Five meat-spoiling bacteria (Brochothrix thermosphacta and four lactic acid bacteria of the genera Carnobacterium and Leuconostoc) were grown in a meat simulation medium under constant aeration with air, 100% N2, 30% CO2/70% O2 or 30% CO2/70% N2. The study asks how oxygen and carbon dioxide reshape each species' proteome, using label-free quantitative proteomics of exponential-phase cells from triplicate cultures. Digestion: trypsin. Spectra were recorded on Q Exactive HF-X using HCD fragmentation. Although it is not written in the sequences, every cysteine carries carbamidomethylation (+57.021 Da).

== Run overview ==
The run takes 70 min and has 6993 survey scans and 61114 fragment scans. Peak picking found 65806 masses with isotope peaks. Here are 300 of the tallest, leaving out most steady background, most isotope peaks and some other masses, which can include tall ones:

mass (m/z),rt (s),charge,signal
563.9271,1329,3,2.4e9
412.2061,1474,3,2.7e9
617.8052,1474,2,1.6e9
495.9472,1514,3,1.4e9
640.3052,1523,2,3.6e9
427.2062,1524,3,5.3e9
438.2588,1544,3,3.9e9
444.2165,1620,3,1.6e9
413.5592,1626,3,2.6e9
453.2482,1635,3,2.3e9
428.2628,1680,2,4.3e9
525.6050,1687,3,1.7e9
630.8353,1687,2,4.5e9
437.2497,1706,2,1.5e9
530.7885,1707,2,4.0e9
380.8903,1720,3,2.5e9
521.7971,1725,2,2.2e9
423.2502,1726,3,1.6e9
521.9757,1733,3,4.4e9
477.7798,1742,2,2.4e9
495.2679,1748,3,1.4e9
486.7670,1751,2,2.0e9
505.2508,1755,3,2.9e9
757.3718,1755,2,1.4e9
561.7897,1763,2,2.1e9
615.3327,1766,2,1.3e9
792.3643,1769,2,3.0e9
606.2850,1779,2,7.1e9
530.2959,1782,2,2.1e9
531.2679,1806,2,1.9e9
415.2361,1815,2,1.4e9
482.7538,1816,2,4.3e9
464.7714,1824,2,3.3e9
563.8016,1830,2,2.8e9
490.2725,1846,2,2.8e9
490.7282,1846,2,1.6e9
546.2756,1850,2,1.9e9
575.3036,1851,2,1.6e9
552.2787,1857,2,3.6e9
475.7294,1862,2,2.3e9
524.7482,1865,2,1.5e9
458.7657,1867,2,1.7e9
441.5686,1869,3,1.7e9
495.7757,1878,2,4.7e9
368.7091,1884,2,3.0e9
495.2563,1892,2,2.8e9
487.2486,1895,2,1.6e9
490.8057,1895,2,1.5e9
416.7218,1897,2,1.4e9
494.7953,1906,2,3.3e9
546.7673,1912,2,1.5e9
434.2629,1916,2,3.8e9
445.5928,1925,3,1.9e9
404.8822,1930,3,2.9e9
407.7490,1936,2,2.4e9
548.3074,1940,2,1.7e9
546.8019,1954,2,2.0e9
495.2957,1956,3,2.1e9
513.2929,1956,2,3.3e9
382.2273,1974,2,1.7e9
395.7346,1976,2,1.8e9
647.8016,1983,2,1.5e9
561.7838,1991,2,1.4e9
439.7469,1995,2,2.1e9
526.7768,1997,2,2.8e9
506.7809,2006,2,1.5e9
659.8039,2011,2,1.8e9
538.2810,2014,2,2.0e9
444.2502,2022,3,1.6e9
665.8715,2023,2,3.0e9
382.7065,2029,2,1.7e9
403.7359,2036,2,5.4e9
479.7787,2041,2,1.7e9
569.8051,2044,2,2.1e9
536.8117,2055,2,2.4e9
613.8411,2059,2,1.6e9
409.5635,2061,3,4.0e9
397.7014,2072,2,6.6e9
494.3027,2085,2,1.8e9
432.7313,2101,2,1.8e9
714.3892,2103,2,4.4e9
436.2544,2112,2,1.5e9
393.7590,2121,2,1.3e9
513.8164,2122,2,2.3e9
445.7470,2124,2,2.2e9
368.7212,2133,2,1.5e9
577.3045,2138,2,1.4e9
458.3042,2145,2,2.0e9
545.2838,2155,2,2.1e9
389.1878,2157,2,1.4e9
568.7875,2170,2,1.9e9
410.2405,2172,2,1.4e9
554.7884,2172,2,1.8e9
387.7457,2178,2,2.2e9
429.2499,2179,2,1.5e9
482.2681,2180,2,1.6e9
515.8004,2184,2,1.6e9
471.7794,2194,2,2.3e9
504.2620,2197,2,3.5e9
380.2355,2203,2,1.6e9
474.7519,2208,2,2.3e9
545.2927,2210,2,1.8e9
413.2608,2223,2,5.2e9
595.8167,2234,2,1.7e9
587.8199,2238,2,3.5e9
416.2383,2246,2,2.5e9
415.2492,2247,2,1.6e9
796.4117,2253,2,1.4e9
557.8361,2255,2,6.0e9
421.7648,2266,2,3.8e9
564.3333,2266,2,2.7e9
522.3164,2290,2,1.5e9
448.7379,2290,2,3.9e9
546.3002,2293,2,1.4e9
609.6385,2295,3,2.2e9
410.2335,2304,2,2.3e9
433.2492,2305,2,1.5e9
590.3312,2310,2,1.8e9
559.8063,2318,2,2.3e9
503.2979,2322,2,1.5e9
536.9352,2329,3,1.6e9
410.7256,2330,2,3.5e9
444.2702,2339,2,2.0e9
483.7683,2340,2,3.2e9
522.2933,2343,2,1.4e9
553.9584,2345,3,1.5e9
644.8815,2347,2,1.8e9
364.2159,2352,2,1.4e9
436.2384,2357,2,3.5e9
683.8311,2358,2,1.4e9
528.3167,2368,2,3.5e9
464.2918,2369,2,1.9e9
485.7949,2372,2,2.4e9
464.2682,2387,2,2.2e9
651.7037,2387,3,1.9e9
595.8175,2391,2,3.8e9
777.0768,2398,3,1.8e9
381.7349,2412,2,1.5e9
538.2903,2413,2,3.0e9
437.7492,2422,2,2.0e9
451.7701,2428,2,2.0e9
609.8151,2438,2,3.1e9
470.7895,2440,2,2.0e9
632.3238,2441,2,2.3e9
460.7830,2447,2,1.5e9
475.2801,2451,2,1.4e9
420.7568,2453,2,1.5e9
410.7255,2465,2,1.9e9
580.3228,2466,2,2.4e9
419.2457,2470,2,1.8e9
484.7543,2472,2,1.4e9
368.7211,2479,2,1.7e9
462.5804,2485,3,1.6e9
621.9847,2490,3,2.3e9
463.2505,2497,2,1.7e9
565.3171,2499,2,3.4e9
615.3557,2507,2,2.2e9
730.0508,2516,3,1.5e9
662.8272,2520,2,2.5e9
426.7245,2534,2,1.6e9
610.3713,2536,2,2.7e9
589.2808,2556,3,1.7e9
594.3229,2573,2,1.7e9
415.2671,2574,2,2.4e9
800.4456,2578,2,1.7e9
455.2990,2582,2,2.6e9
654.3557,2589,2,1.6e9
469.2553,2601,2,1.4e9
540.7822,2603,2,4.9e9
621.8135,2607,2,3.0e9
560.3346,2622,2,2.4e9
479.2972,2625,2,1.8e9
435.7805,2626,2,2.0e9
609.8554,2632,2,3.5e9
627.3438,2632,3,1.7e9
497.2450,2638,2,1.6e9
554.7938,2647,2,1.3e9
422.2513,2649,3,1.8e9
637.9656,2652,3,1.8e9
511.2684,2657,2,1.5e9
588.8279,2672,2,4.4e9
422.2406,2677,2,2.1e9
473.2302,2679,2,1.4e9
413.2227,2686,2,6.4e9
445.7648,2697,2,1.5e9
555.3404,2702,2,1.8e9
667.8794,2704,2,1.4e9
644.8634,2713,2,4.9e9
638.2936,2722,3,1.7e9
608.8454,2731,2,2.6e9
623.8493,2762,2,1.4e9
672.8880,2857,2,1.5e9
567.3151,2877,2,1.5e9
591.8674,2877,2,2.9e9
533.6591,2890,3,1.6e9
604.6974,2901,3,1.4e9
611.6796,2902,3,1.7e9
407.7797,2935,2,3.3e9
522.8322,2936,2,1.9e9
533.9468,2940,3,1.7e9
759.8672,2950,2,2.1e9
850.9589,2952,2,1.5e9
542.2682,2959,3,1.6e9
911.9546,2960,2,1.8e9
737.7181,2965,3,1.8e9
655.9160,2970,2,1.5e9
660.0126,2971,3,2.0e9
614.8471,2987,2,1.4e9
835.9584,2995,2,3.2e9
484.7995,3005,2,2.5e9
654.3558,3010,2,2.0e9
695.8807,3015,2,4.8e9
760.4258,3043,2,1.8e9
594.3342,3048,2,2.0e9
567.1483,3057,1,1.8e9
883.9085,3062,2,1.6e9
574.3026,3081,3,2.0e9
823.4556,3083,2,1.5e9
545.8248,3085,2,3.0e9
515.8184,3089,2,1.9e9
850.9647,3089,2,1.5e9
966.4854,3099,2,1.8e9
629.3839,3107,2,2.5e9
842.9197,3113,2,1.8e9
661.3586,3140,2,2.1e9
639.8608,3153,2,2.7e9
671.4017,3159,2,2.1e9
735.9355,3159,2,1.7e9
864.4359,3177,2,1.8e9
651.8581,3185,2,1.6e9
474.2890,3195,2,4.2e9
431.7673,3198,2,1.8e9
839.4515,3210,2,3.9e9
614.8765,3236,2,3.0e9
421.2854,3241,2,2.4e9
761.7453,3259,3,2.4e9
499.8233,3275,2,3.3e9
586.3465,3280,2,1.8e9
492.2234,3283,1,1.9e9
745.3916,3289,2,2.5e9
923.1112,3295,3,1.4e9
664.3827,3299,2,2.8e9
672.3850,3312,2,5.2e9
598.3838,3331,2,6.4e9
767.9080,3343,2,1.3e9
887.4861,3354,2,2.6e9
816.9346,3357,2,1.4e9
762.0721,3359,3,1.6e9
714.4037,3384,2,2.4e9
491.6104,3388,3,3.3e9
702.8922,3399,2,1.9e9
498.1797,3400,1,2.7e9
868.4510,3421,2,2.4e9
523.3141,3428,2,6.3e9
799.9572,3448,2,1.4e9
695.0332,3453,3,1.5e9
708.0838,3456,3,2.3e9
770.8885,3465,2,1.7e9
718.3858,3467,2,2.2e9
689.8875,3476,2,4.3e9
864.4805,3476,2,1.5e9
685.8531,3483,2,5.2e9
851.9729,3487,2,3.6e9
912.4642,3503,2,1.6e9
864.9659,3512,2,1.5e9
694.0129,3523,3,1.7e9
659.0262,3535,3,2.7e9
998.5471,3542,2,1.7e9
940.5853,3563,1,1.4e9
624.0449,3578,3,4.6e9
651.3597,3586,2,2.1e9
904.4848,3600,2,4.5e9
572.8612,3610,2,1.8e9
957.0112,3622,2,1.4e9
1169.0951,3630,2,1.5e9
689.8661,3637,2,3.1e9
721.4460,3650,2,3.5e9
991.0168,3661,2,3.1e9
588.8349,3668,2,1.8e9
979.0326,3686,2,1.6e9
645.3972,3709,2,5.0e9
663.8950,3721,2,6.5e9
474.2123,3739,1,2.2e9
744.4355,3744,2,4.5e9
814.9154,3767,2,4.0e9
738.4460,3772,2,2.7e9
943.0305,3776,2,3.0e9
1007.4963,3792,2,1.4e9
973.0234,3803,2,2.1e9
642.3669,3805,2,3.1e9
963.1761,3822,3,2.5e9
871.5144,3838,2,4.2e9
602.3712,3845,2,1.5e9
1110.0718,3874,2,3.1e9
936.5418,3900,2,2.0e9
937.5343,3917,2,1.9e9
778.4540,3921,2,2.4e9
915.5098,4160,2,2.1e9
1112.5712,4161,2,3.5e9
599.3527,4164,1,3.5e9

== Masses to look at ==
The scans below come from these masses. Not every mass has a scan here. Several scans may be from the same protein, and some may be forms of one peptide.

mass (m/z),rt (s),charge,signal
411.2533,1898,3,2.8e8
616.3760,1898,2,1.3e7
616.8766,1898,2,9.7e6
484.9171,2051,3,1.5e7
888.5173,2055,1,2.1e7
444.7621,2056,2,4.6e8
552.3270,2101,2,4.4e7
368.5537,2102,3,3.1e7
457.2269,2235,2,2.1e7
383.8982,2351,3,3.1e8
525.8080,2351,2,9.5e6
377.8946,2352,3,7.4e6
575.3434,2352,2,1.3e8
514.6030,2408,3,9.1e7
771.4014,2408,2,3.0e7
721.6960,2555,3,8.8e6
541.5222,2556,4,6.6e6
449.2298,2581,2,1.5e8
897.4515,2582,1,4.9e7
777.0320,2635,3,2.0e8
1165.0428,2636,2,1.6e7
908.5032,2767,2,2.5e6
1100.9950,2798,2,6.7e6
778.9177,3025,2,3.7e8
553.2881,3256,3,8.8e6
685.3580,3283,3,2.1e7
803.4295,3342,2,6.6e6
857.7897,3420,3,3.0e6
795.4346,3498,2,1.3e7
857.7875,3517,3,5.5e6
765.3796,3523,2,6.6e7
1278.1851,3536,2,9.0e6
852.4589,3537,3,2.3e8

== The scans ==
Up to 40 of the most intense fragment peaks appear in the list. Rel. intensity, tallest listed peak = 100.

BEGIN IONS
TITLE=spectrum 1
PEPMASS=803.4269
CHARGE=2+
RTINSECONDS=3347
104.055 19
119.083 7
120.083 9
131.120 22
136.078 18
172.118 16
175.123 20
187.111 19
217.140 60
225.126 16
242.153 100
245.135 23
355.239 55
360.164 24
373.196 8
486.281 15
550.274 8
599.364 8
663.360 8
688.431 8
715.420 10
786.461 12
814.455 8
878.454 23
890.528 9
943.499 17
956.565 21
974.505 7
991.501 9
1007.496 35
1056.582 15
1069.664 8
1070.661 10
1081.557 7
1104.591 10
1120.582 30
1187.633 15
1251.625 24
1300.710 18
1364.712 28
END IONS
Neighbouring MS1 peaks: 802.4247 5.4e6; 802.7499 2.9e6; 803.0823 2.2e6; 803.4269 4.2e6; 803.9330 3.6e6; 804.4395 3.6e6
Best match: LQLMIESQLEM[Oxidation]VR (highly likely, 90%)
Annotation:
b2 242.15
b3 355.24
y8 1007.50
y9 1120.58
y11 1364.71
y10 1251.63
y7 878.45
y1 175.12
Imm-M 104.06
y11-CH4SO 1300.71
b8 943.50
b2-NH3 225.13
y10-CH4SO 1187.63
b9 1056.58
b4 486.28
y7-CH4SO 814.46
y5 663.36
y4 550.27
QLM internal 373.20
b5 599.36
Another precursor seems to contribute: MIDVNNFENMQIGLASPDKIR, 3+, precursor 802.42. Ions: b2 245.14, b3 360.16, y6 715.42, y7 786.46, y9 956.57

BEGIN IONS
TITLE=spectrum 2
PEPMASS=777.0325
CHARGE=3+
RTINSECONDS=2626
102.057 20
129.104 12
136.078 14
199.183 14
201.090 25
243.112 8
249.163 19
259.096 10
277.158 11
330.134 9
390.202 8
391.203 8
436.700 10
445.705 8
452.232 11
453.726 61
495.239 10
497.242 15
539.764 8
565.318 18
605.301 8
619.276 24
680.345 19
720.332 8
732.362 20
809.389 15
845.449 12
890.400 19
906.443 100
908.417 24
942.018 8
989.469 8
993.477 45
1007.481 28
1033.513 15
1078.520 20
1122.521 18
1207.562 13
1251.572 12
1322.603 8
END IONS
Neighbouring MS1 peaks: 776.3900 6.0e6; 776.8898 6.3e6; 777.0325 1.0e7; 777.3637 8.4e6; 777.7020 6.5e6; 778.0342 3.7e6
Best match: KFDDVDTSVAEESPEDLNYR (almost certain, 99%)
Annotation:
y7 906.44
y7++ 453.73
y8 993.48
b9 1007.48
AE internal 201.09
b8 908.42
b10 1078.52
Imm-E 102.06
b8-H2O 890.40
y5 680.35
y4 565.32
y9 1122.52
y8++ 497.24
y6 809.39
Imm-Y 136.08
b11 1207.56
y10 1251.57
y3 452.23
EE internal 259.10
b9-H2O++ 495.24
DDV internal 330.13
b6 720.33
b9-H2O 989.47
b8-H2O++ 445.71
b10++ 539.76
b3 391.20
b5 605.30
y11 1322.60

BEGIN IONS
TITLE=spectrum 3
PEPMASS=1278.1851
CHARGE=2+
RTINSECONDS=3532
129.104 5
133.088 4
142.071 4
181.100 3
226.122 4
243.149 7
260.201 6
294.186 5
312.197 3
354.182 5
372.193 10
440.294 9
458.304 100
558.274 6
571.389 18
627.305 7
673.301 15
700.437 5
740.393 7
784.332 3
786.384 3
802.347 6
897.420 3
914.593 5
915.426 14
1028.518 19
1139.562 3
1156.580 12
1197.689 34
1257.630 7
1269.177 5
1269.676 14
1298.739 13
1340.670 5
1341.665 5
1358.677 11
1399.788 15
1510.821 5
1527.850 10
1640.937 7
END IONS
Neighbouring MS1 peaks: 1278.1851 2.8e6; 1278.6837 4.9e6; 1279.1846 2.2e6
Best match: NKEWDELLQTTPGETLEIPTLK (almost certain, 99%)
Annotation:
y4 458.30
y11 1197.69
b8 1028.52
y5 571.39
b5 673.30
y13 1399.79
p-NH3++ 1269.68
b7 915.43
y12 1298.74
b9 1156.58
b11 1358.68
b3 372.19
y14 1527.85
y4-H2O 440.29
b10 1257.63
y15 1640.94
b2 243.15
PGETLE internal 627.31
y2 260.20
b4 558.27
b6 802.35
y6 700.44
IPT-H2O internal 294.19
y1-H2O 129.10
b11-H2O iso1 1341.67
b11-H2O 1340.67
y14-NH3 1510.82
p-H2O++ 1269.18
b3-H2O 354.18
b2-NH3 226.12
IPT internal 312.20
b7-H2O 897.42
b9-NH3 1139.56
b6-H2O 784.33

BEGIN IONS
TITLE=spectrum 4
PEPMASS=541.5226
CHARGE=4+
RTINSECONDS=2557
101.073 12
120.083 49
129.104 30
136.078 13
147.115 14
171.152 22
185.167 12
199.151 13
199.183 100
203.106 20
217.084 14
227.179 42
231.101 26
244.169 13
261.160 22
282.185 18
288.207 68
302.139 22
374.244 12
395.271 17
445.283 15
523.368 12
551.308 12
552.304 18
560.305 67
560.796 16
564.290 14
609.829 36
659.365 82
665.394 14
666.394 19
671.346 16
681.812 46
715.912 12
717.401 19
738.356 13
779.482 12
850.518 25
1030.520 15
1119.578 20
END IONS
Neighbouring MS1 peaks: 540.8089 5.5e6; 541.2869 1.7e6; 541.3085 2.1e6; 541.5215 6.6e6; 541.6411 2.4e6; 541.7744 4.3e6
Best match: FSEEKVEHFNN[Deamidated]LQDALNK (about even, 45%) / FSEEKVEHFN[Deamidated]NLQDALNK (about even, 40%)
These differ only in where the modification sits.
Annotation for the first candidate:
Imm-F 120.08
b11++ 681.81
y1-H2O 129.10
y2 261.16
y6-NH3 671.35
y4 445.28
y1 147.12
b12++ 738.36
Imm-Q 101.07
y3 374.24

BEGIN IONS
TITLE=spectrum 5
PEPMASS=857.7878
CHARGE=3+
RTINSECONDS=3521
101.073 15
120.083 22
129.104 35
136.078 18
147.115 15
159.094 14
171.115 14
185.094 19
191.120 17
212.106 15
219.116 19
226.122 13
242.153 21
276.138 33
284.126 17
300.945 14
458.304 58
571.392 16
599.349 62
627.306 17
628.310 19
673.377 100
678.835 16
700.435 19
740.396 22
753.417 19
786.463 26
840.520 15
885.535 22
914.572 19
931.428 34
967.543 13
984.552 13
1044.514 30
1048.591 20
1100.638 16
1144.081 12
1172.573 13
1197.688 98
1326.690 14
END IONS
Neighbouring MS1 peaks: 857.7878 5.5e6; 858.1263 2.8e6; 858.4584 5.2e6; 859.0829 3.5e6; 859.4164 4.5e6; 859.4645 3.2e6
Best match: NKEW[Oxidation]DELLQTTPGETLEIPTLK (less likely, 35%)
Annotation:
y11 1197.69
y11++ 599.35
y4 458.30
y1-H2O 129.10
b7 931.43
b8 1044.51
LQ internal 242.15
y8 914.57
y6 700.44
b10-H2O++ 628.31
PGE internal 284.13
PGETLE internal 627.31
y5 571.39
y10 1100.64
b11-H2O++ 678.84
y1 147.12
Imm-Q 101.07
Imm-W 159.09
b9 1172.57
b2-NH3 226.12

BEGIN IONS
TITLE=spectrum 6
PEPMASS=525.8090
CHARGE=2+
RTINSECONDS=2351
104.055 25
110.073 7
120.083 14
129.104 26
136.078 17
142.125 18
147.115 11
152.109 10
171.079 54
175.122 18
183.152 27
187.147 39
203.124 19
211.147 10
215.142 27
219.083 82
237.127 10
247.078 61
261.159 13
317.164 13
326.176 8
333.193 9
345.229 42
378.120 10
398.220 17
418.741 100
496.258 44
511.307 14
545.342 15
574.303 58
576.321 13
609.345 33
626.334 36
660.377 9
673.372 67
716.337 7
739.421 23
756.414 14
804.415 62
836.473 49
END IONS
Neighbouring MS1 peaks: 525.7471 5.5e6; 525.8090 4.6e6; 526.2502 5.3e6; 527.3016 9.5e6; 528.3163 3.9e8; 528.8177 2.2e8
Best match: LTPLDIHNK (almost certain, 99%)
Annotation:
y7++ 418.74
y7 836.47
a2 187.15
y5 626.33
b2 215.14
y1-H2O 129.10
y6 739.42
y3 398.22
y4 511.31
y2 261.16
PLDIH internal 576.32
y1 147.12
PLD internal 326.18
Imm-H 110.07

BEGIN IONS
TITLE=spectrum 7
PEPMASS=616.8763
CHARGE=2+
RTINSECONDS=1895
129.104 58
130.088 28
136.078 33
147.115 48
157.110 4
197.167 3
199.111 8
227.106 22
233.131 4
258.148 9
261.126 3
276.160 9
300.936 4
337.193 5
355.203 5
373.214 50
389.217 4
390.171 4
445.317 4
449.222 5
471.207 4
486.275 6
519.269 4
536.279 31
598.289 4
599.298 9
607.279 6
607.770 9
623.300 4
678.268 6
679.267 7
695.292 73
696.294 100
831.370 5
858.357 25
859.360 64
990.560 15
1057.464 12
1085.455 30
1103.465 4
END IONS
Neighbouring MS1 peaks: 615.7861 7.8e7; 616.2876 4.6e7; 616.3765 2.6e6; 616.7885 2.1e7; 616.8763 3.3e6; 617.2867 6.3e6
Best match: KISIETDGLKK with an M+1 precursor (less likely, 30%)
Annotation:
y1 147.12
y1-NH3 130.09
y9 990.56
y4 445.32

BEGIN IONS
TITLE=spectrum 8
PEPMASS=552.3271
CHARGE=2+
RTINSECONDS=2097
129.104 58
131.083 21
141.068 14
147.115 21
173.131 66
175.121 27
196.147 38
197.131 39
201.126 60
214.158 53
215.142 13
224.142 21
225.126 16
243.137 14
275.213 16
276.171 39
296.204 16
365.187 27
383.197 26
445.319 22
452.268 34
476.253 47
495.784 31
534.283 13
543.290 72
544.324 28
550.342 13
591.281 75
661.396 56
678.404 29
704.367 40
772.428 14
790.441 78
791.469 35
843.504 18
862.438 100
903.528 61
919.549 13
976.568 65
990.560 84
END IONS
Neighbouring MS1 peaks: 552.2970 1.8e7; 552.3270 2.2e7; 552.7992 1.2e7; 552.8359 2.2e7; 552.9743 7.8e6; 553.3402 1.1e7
Best match: ISIETDGLKK (almost certain, 99%)
Annotation:
y9 990.56
y7 790.44
a2 173.13
y8 903.53
b2 201.13
y1-H2O 129.10
y6 661.40
y8++ 452.27
y9++ 495.78
y4 445.32
y1 147.12
b3-H2O 296.20
y2 275.21
y7-H2O 772.43
Another precursor seems to contribute: QLGTLDAETR, 2+, precursor 552.30. Ions: y1 175.12, y2 276.17, y4 476.25, y5 591.28, y6 704.37, y8 862.44

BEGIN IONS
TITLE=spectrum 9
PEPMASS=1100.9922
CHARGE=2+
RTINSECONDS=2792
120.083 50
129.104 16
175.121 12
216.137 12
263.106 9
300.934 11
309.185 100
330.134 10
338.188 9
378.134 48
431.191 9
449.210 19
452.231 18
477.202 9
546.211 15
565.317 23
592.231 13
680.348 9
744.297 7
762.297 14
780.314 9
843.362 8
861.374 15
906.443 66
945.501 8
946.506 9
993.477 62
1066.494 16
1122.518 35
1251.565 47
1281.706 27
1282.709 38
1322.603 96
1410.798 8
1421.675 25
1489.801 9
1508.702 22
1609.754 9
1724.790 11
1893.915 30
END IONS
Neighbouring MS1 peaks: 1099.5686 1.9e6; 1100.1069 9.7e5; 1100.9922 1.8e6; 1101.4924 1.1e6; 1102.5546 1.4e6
Compared with scan 2, this peptide measures about 128.11 Da lighter. Recurring here: scan 2's y3, y4, y5, y7, y8, y9, y10 and y11. Shifted by that mass: scan 2's b5 to 477.20 (b4 here), b6 to 592.23 (b5 here), b8 to 780.31 (b7 here).
Best match: FDDVDTSVAEESPEDLNYR (almost certain, 99%)
Annotation:
y11 1322.60
y7 906.44
y8 993.48
Imm-F 120.08
b3 378.13
y10 1251.57
y9 1122.52
y12 1421.68
y4 565.32
y13 1508.70
a4 449.21
y3 452.23
b8-H2O 861.37
b7-H2O 762.30
b5 592.23
y1 175.12
y15 1724.79
DDV internal 330.13
y14 1609.75
y2 338.19
b4 477.20
b2 263.11
b7 780.31
y5 680.35

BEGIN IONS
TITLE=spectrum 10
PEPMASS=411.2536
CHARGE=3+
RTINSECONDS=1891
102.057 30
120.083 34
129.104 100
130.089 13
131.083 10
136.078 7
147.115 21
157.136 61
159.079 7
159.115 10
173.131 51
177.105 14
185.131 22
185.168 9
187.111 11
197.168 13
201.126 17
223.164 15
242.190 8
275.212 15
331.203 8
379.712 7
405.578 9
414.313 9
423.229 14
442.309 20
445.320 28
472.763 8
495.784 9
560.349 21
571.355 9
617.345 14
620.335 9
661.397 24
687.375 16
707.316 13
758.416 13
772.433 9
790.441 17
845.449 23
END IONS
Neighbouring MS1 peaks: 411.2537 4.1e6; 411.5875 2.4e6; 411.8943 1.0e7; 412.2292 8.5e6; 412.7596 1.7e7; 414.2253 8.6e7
Compared with scan 8, this peptide measures about 128.10 Da heavier. Recurring here: scan 8's y1, y2, y4, y6, y7 and y9++.
Best match: KISIETDGLKK (almost certain, 99%)
Annotation:
y1-H2O 129.10
Imm-E 102.06
y4 445.32
y6 661.40
y5 560.35
y1 147.12
b4 442.31
y7 790.44
y4++ 223.16
y2 275.21
y1-NH3 130.09
y9++ 495.78
b5 571.36
a4 414.31
p-NH3+++ 405.58
y7-H2O 772.43
y6++ 331.20
b2 242.19

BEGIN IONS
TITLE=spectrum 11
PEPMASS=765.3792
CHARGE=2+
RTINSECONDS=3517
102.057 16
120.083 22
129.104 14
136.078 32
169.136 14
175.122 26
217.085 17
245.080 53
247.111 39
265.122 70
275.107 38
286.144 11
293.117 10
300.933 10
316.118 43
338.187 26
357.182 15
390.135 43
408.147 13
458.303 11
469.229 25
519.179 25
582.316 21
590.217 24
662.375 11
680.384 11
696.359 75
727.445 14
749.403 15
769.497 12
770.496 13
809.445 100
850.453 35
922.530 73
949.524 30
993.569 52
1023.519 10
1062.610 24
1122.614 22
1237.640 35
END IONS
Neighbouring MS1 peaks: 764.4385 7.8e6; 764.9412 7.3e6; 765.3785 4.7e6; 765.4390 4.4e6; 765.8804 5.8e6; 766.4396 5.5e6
Best match: EYDEALLNLMYR (almost certain, 99%)
Annotation:
y6 809.45
y5 696.36
y7 922.53
a2 265.12
DE internal 245.08
y8 993.57
b3-H2O 390.14
DEA internal 316.12
b2-H2O 275.11
y10 1237.64
Imm-Y 136.08
y1 175.12
y2 338.19
y3 469.23
b4-H2O 519.18
b5-H2O 590.22
y9 1122.61
y4 582.32
DE-CO internal 217.09
a1 102.06
b3 408.15
b2 293.12

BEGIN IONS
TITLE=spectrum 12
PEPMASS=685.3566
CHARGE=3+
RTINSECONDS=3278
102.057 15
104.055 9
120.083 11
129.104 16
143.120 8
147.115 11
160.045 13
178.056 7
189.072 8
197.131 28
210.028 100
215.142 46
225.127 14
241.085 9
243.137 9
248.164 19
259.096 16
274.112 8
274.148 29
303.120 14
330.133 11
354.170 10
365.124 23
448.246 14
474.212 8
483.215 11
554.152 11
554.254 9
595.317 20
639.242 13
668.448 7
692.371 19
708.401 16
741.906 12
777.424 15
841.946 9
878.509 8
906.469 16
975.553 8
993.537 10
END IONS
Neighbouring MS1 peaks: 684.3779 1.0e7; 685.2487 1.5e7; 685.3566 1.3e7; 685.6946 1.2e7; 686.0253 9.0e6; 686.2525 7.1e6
Best match: EIEEAVFDKDGLLFAETK (almost certain, 99%)
Annotation:
a2 215.14
y5 595.32
y12++ 692.37
y2 248.16
y1-H2O 129.10
y16++ 906.47
EE internal 259.10
y6 708.40
y14++ 777.42
a1 102.06
b2-H2O 225.13
y4 448.25
y13++ 741.91
b4-H2O 483.22
Imm-F 120.08
y1 147.12
EEA internal 330.13
b3-H2O 354.17
y9 993.54
EE-H2O internal 241.09
b2 243.14
b5-H2O 554.25
y15++ 841.95
y8 878.51

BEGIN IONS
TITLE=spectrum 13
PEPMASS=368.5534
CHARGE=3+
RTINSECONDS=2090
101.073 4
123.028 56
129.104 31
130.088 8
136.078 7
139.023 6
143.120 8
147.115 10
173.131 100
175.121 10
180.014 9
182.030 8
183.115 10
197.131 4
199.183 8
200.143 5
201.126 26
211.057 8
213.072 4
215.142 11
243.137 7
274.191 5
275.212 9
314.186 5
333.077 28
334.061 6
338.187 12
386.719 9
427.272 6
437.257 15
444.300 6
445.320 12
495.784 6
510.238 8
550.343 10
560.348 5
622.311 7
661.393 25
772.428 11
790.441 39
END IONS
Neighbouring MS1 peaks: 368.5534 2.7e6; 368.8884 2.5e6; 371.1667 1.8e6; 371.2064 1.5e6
Same neutral mass as scan 8, at another charge and at about the same time. Shared peaks include scan 8's b2, y1, y2, y4, y6, y7 and y9++.
Best match: ISIETDGLKK (almost certain, 99%)
Annotation:
a2 173.13
y7 790.44
y1-H2O 129.10
b2 201.13
y6 661.39
y4 445.32
y7-H2O 772.43
IE-CO internal 215.14
y1 147.12
b2-H2O 183.12
y7-H2O++ 386.72
y2 275.21
y1-NH3 130.09
IE internal 243.14
y9++ 495.78
y5 560.35
Another precursor seems to contribute: KGQIQIYVR, 3+, precursor 368.89. Ions: y1 175.12, y2 274.19, b3 314.19, b4 427.27, y3 437.26, y4 550.34

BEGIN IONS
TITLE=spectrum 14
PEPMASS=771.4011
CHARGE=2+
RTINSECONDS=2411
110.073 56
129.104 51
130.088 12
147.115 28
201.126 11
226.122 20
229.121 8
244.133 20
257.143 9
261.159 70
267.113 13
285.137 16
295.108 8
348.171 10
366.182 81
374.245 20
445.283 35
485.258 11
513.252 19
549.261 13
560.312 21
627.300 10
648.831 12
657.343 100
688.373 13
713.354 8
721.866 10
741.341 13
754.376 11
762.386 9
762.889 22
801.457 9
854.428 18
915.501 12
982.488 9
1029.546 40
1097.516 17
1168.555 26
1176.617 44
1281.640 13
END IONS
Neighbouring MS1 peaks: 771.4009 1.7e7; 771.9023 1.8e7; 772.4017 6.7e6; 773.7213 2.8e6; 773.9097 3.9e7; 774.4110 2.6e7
Best match: VEHFNNLQDALNK (almost certain, 99%)
Annotation:
y11++ 657.34
b3 366.18
y2 261.16
Imm-H 110.07
y1-H2O 129.10
y10 1176.62
y9 1029.55
y4 445.28
y1 147.12
b10 1168.56
p-NH3++ 762.89
y5 560.31
y3 374.25
y2-NH3 244.13
b4 513.25
b7 854.43
b9 1097.52
HF internal 285.14
EH internal 267.11
b9++ 549.26
y6 688.37
b6 741.34
b11 1281.64
y11-NH3++ 648.83
y8 915.50
y1-NH3 130.09
a4 485.26
a2 201.13
b5 627.30
y12++ 721.87
b3-H2O 348.17
y7 801.46
HF-CO internal 257.14
b8 982.49
y12-NH3++ 713.35
b2 229.12

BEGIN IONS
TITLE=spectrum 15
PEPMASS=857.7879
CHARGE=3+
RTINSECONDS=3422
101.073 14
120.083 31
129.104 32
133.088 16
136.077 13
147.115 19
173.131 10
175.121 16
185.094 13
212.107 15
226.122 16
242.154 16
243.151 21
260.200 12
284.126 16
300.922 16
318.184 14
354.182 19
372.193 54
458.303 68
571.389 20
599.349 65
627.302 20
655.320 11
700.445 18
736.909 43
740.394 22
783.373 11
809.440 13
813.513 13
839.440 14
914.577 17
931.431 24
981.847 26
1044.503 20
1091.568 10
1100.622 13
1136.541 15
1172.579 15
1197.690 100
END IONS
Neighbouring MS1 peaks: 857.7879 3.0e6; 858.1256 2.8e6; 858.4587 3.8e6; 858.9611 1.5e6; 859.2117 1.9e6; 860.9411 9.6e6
Compared with scan 3, this peptide measures about 15.99 Da heavier. Recurring here: that scan's b2, b3, y2, y4, y5 and y11. Shifted by that mass: that scan's b7 to 931.43, b9 to 1172.58.
Best match: NKEW[Oxidation]DELLQTTPGETLEIPTLK (more likely than not, 70%)
Annotation:
y11 1197.69
y4 458.30
y11++ 599.35
b3 372.19
y1-H2O 129.10
b7 931.43
b2 243.15
PGETLE internal 627.30
y5 571.39
b3-H2O 354.18
y1 147.12
LQ internal 242.15
PGE internal 284.13
b2-NH3 226.12
b9 1172.58
Imm-Q 101.07
y7 813.51
y2 260.20

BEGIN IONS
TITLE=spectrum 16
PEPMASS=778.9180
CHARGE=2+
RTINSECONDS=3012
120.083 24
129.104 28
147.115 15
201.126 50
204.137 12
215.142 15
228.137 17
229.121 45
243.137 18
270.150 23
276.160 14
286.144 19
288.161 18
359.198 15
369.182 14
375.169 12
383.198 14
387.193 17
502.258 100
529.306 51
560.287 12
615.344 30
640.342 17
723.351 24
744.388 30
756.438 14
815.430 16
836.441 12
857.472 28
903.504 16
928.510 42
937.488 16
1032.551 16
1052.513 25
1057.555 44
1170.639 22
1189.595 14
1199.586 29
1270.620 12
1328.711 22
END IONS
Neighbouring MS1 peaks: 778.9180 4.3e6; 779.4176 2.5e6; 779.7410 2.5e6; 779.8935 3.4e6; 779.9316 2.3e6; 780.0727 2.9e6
Best match: VEGTLEAIELPEEK (almost certain, 99%)
Annotation:
y4 502.26
a2 201.13
b2 229.12
y9 1057.56
y8 928.51
y6 744.39
y5 615.34
y1-H2O 129.10
y7 857.47
y12 1328.71
y10 1170.64
b3 286.14
LE internal 243.14
b4 387.19
TL internal 215.14
y1 147.12
y2 276.16
b4-H2O 369.18
Another precursor seems to contribute: SSLAFDTLYAEGQR, 2+, precursor 779.39. Ions: b3 288.16, b4 359.20, y5 560.29, y6 723.35, y7 836.44, y8 937.49, y9 1052.51, y10 1199.59, y11 1270.62

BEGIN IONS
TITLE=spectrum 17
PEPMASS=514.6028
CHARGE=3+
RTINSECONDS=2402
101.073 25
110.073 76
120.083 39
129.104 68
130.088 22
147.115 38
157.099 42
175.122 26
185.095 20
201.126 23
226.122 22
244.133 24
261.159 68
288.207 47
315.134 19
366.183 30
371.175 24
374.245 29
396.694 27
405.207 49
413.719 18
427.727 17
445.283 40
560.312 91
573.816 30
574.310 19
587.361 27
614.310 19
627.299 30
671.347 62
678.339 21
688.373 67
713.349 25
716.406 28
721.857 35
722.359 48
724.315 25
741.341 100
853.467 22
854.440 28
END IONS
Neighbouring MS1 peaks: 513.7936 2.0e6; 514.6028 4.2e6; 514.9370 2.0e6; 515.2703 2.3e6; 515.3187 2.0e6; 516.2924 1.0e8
The same neutral mass as scan 14, at another charge and at about the same time. The peaks in common include that scan's b5, b6, y1, y2, y3, y4, y5 and y6.
Best match: VEHFNNLQDALNK (almost certain, 99%)
Annotation:
b6 741.34
y5 560.31
Imm-H 110.07
y2 261.16
y1-H2O 129.10
y6 688.37
y6-NH3 671.35
y4 445.28
Imm-F 120.08
y1 147.12
b5 627.30
b3 366.18
y3 374.25
Imm-Q 101.07
b6-NH3 724.32
y12-NH3++ 713.35
b6++ 371.18
y2-NH3 244.13
a2 201.13
y1-NH3 130.09
QDA internal 315.13

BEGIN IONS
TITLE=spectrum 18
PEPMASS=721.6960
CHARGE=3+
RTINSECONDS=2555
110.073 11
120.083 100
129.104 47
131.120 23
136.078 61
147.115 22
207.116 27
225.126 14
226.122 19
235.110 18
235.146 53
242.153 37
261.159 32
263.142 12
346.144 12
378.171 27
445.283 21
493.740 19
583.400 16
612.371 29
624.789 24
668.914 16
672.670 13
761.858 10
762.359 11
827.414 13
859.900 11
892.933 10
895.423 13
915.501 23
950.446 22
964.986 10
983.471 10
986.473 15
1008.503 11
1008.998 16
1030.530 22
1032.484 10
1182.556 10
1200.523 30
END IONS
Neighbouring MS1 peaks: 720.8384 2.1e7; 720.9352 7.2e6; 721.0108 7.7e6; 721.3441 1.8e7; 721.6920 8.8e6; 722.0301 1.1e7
Relative to scan 14, this peptide measures about 621.28 Da heavier. Recurring here: that scan's y1, y2, y4 and y8. Moved by the same mass, divided by the ion's charge: scan 14's b9++ to 859.90 (b14++ here).
Best match: FSEEKVEHFN[Deamidated]NLQDALNK (highly likely, 90%)
Annotation:
Imm-F 120.08
y1-H2O 129.10
LQ internal 242.15
y2 261.16
a2 207.12
b10++ 624.79
y8 915.50
y1 147.12
y9 1030.53
y4 445.28
b8++ 493.74
b2 235.11
y17++ iso1 1009.00
b8 986.47
y17+++ 672.67
b15++ 895.42
b3-H2O 346.14
b14++ 859.90
y17++ 1008.50
Imm-H 110.07
y16++ 964.99

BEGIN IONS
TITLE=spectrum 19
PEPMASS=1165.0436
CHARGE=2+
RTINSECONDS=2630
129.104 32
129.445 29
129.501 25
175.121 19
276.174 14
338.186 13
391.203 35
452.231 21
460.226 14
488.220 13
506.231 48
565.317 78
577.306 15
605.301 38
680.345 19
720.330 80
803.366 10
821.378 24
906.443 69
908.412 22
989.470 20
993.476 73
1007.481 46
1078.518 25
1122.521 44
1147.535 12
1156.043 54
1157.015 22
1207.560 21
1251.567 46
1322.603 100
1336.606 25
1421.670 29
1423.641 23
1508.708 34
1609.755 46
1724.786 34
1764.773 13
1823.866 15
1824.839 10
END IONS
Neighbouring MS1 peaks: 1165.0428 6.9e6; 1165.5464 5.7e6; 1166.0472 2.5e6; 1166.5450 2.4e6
The same neutral mass as scan 2, at another charge and at about the same time. Shared peaks include scan 2's y3, y4, y5, y7, y8, y9, y10 and y11.
Best match: KFDDVDTSVAEESPEDLNYR (almost certain, 99%)
Annotation:
y11 1322.60
b6 720.33
y4 565.32
y8 993.48
y7 906.44
p-H2O++ 1156.04
b4 506.23
y10 1251.57
b9 1007.48
y14 1609.76
y9 1122.52
b5 605.30
b3 391.20
y13 1508.71
y15 1724.79
y12 1421.67
b10 1078.52
b12 1336.61
b7 821.38
b13 1423.64
b8 908.41
b11 1207.56
y3 452.23
b9-H2O 989.47
y5 680.35
y1 175.12
y16 1823.87
a5 577.31
b2 276.17
b4-H2O 488.22
b16 1764.77
y2 338.19
b7-H2O 803.37

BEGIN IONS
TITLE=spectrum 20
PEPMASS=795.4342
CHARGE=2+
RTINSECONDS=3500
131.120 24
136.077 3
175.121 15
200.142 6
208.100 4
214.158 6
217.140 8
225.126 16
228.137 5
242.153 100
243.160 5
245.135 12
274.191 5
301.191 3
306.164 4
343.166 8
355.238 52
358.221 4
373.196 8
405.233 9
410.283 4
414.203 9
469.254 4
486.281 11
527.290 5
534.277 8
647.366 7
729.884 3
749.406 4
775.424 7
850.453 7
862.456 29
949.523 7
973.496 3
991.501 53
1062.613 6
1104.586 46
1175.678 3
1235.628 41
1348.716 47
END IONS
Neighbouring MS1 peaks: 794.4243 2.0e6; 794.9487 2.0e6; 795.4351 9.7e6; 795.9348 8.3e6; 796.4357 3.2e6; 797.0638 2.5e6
Against scan 1, this peptide measures about 15.99 Da lighter. Shared peaks include that scan's b2, b3, b4 and y1. Shifted by that mass: scan 1's y4 to 534.28, y5 to 647.37, y7 to 862.46, y8 to 991.50, y9 to 1104.59.
Best match: LQLMIESQLEMVR (almost certain, 99%)
Annotation:
b2 242.15
y8 991.50
b3 355.24
y11 1348.72
y9 1104.59
y10 1235.63
y7 862.46
b2-NH3 225.13
y1 175.12
LM internal 245.14
b4 486.28
y3 405.23
LM-CO internal 217.14
y4 534.28
QLM internal 373.20
y5 647.37
y6 775.42
a2 214.16
y2 274.19
LMI internal 358.22
b4-NH3 469.25
y12-H2O++ 729.88
y8-H2O 973.50

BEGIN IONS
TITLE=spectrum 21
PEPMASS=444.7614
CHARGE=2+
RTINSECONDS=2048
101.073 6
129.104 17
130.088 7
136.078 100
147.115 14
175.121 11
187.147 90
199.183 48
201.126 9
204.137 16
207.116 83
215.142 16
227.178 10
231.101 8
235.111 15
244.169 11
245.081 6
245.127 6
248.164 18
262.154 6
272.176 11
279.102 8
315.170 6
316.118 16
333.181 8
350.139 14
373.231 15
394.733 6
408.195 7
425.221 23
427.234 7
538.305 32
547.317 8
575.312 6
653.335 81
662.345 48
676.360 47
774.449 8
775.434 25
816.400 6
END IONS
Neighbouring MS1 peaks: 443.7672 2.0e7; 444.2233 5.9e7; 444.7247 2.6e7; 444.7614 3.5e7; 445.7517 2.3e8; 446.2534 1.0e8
Best match: LLDEAVTK (almost certain, 99%)
Annotation:
a2 199.18
y6 662.35
y7 775.43
y2 248.16
y1-H2O 129.10
DEA internal 316.12
y1 147.12
b2 227.18
y4-NH3++ 201.13
y5 547.32
y1-NH3 130.09

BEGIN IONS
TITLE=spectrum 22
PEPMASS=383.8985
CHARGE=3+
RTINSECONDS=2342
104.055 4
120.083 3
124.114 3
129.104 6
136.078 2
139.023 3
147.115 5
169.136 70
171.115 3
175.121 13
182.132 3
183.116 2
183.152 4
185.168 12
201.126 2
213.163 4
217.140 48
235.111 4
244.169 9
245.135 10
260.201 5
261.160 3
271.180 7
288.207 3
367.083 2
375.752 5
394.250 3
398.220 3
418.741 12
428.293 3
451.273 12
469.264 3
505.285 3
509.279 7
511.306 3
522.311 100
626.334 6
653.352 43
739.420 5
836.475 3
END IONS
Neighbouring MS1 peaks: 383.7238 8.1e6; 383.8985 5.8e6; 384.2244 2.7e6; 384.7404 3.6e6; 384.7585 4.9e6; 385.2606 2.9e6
Relative to scan 6, the neutral mass is about 99.07 Da heavier. The two peak together, so the shorter may have broken off the longer in the ion source. Recurring here: that scan's y1, y2, y3, y4, y5, y6, y7 and y7++.
Best match: VLTPLDIHNK (highly likely, 90%)
Annotation:
a2 185.17
y7++ 418.74
y1-H2O 129.10
y5 626.33
y6 739.42
y1 147.12
b2 213.16
y3 398.22
y2 261.16
y7 836.48
y8++ 469.26
y4 511.31

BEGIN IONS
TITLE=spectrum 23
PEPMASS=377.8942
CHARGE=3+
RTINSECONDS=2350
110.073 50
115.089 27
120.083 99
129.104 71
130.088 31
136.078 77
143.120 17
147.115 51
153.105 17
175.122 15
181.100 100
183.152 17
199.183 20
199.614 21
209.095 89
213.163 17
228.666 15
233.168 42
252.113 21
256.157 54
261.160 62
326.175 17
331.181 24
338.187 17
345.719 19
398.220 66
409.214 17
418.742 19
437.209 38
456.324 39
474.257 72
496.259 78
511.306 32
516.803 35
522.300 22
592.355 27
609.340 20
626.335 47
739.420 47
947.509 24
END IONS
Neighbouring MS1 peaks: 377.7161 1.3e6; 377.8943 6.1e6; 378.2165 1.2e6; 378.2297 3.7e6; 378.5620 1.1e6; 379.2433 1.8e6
Relative to scan 22, this peptide measures about 18.01 Da lighter. The peaks in common include scan 22's b2, y1, y2, y3, y4, y5, y6 and y7++.
Best match: VLT[Dehydrated]PLDIHNK (highly likely, 90%)
Annotation:
y1-H2O 129.10
y3 398.22
y2 261.16
y4++ 256.16
y1 147.12
Imm-H 110.07
y5 626.34
y6 739.42
y9++ 516.80
y4 511.31
y1-NH3 130.09
y3++ 199.61
y7++ 418.74
b2 213.16
T[Dehydrated]PLD internal 409.21
PLD internal 326.18

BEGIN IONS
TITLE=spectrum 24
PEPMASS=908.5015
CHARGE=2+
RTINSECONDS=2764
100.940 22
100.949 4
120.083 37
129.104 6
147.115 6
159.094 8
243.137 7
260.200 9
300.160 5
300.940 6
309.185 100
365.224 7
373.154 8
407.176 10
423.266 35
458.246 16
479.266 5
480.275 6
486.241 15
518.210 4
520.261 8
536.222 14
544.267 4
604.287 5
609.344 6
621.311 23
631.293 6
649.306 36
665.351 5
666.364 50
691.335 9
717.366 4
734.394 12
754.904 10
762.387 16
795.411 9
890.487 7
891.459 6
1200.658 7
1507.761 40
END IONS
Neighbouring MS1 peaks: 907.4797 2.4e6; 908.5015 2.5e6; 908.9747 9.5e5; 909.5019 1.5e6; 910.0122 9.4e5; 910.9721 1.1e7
Best match: unidentified

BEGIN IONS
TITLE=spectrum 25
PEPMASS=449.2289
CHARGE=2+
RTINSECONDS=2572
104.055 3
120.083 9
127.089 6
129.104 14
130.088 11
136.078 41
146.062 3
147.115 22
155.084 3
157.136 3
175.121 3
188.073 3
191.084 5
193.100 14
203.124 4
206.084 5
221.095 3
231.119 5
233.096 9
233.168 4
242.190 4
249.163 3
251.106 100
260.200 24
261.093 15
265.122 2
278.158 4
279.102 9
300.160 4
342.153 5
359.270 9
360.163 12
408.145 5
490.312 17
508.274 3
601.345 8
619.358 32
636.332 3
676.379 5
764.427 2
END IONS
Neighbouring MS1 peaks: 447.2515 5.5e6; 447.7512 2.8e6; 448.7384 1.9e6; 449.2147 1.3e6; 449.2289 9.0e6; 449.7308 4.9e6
Best match: DYEMVLK (almost certain, 99%)
Annotation:
a2 251.11
Imm-Y 136.08
y5 619.36
y2 260.20
y1 147.12
y4 490.31
b2-H2O 261.09
y1-H2O 129.10
EMV internal 360.16
y1-NH3 130.09
b2 279.10
y3 359.27
y5-H2O 601.35
b3 408.15
EMV-H2O internal 342.15
MV internal 231.12
MV-CO internal 203.12
y2-H2O 242.19
Imm-M 104.06

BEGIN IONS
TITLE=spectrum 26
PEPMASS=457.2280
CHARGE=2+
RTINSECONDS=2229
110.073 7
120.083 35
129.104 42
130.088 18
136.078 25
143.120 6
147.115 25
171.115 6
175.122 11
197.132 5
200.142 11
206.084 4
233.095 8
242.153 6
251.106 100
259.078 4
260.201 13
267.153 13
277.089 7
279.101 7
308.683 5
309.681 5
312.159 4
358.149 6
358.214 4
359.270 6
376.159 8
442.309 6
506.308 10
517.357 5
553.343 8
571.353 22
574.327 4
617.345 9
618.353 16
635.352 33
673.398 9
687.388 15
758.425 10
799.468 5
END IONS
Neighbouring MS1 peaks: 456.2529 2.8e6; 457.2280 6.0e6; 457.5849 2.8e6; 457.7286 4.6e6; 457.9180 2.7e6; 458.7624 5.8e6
Against scan 25, the neutral mass is about 16.00 Da heavier. The peaks in common include that scan's b2, y1, y2 and y3. Moved by the same mass: that scan's y4 to 506.31, y5 to 635.35.
Best match: DYEM[Oxidation]VLK (almost certain, 99%)
Annotation:
a2 251.11
y1-H2O 129.10
y5 635.35
Imm-Y 136.08
y1 147.12
y5-CH4SO 571.35
y1-NH3 130.09
y2 260.20
y4 506.31
y5-H2O 617.35
EM[Oxidation]V internal 376.16
EM[Oxidation] internal 277.09
b2 279.10
y3 359.27
EM[Oxidation]V-H2O internal 358.15
y4-CH4SO 442.31
EM[Oxidation]-H2O internal 259.08

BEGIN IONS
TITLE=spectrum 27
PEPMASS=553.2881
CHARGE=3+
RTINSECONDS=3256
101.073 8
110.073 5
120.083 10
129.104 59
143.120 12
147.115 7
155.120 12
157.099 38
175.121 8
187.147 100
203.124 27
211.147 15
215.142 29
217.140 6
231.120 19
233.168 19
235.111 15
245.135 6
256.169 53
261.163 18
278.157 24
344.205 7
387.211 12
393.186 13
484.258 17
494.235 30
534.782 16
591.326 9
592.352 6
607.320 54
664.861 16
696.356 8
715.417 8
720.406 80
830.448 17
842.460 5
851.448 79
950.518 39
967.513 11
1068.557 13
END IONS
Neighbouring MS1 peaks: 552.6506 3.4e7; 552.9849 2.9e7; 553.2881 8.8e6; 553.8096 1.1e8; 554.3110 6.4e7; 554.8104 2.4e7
Best match: KEYDEALLNLMYR (highly likely, 90%)
Annotation:
y3++ 235.11
y5 696.36
y1 175.12

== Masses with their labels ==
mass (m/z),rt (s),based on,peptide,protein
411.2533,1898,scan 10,KISIETDGLKK,Arabinan synthesis protein (A0A2R8A1W9)
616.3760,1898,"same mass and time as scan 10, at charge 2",KISIETDGLKK,Arabinan synthesis protein (A0A2R8A1W9)
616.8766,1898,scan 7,KISIETDGLKK with an M+1 precursor (only a guess),"Arabinan synthesis protein (A0A2R8A1W9), if the peptide is right"
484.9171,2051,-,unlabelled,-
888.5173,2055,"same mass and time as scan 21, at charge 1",LLDEAVTK,Arabinan synthesis protein (A0A2R8A1W9)
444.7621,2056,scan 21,LLDEAVTK,Arabinan synthesis protein (A0A2R8A1W9)
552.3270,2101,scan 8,ISIETDGLKK,Arabinan synthesis protein (A0A2R8A1W9)
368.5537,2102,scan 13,ISIETDGLKK,Arabinan synthesis protein (A0A2R8A1W9)
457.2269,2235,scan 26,DYEM[Oxidation]VLK,Arabinan synthesis protein (A0A2R8A1W9)
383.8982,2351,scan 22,VLTPLDIHNK,Arabinan synthesis protein (A0A2R8A1W9)
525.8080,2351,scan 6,LTPLDIHNK,Arabinan synthesis protein (A0A2R8A1W9)
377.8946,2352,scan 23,VLT[Dehydrated]PLDIHNK,Arabinan synthesis protein (A0A2R8A1W9)
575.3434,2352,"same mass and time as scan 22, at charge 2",VLTPLDIHNK,Arabinan synthesis protein (A0A2R8A1W9)
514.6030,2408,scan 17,VEHFNNLQDALNK,Arabinan synthesis protein (A0A2R8A1W9)
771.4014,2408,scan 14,VEHFNNLQDALNK,Arabinan synthesis protein (A0A2R8A1W9)
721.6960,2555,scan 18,FSEEKVEHFN[Deamidated]NLQDALNK,Arabinan synthesis protein (A0A2R8A1W9)
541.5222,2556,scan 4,FSEEKVEHFNN[Deamidated]LQDALNK (site uncertain),Arabinan synthesis protein (A0A2R8A1W9)
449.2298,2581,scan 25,DYEMVLK,Arabinan synthesis protein (A0A2R8A1W9)
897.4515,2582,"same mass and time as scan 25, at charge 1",DYEMVLK,Arabinan synthesis protein (A0A2R8A1W9)
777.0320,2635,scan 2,KFDDVDTSVAEESPEDLNYR,Arabinan synthesis protein (A0A2R8A1W9)
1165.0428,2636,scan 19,KFDDVDTSVAEESPEDLNYR,Arabinan synthesis protein (A0A2R8A1W9)
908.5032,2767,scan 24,unlabelled,-
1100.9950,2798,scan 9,FDDVDTSVAEESPEDLNYR,Arabinan synthesis protein (A0A2R8A1W9)
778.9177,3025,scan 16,VEGTLEAIELPEEK,Arabinan synthesis protein (A0A2R8A1W9)
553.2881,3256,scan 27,KEYDEALLNLMYR,DUF2508 domain-containing protein (A0A2R8A3C0)
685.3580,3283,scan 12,EIEEAVFDKDGLLFAETK,DUF2508 domain-containing protein (A0A2R8A3C0)
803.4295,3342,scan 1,LQLMIESQLEM[Oxidation]VR,Arabinan synthesis protein (A0A2R8A1W9)
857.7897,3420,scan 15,NKEW[Oxidation]DELLQTTPGETLEIPTLK (uncertain),"Arabinan synthesis protein (A0A2R8A1W9), if the peptide is right"
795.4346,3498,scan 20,LQLMIESQLEMVR,Arabinan synthesis protein (A0A2R8A1W9)
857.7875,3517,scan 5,NKEW[Oxidation]DELLQTTPGETLEIPTLK (only a guess),"Arabinan synthesis protein (A0A2R8A1W9), if the peptide is right"
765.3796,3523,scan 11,EYDEALLNLMYR,DUF2508 domain-containing protein (A0A2R8A3C0)
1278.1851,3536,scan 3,NKEWDELLQTTPGETLEIPTLK,Arabinan synthesis protein (A0A2R8A1W9)
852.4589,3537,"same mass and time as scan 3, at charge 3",NKEWDELLQTTPGETLEIPTLK,Arabinan synthesis protein (A0A2R8A1W9)

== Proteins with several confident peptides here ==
- Scans 1, 2, 3, 4, 6, 8, 9, 10, 13, 14, 16, 17, 18, 19, 20, 21, 22, 23, 25 and 26: 13 peptides of Arabinan synthesis protein (CKN69_12100, A0A2R8A1W9). These scans cover residues 2-11, 35-41, 52-69, 103-110, 113-123, 132-166 and 195-228 of its 228 residues. Scans 5, 7 and 15 may belong here too.
- Scans 11, 12 and 27: 3 peptides of DUF2508 domain-containing protein (CKN69_07395, A0A2R8A3C0). These scans cover residues 13-25 and 35-52 of its 76 residues.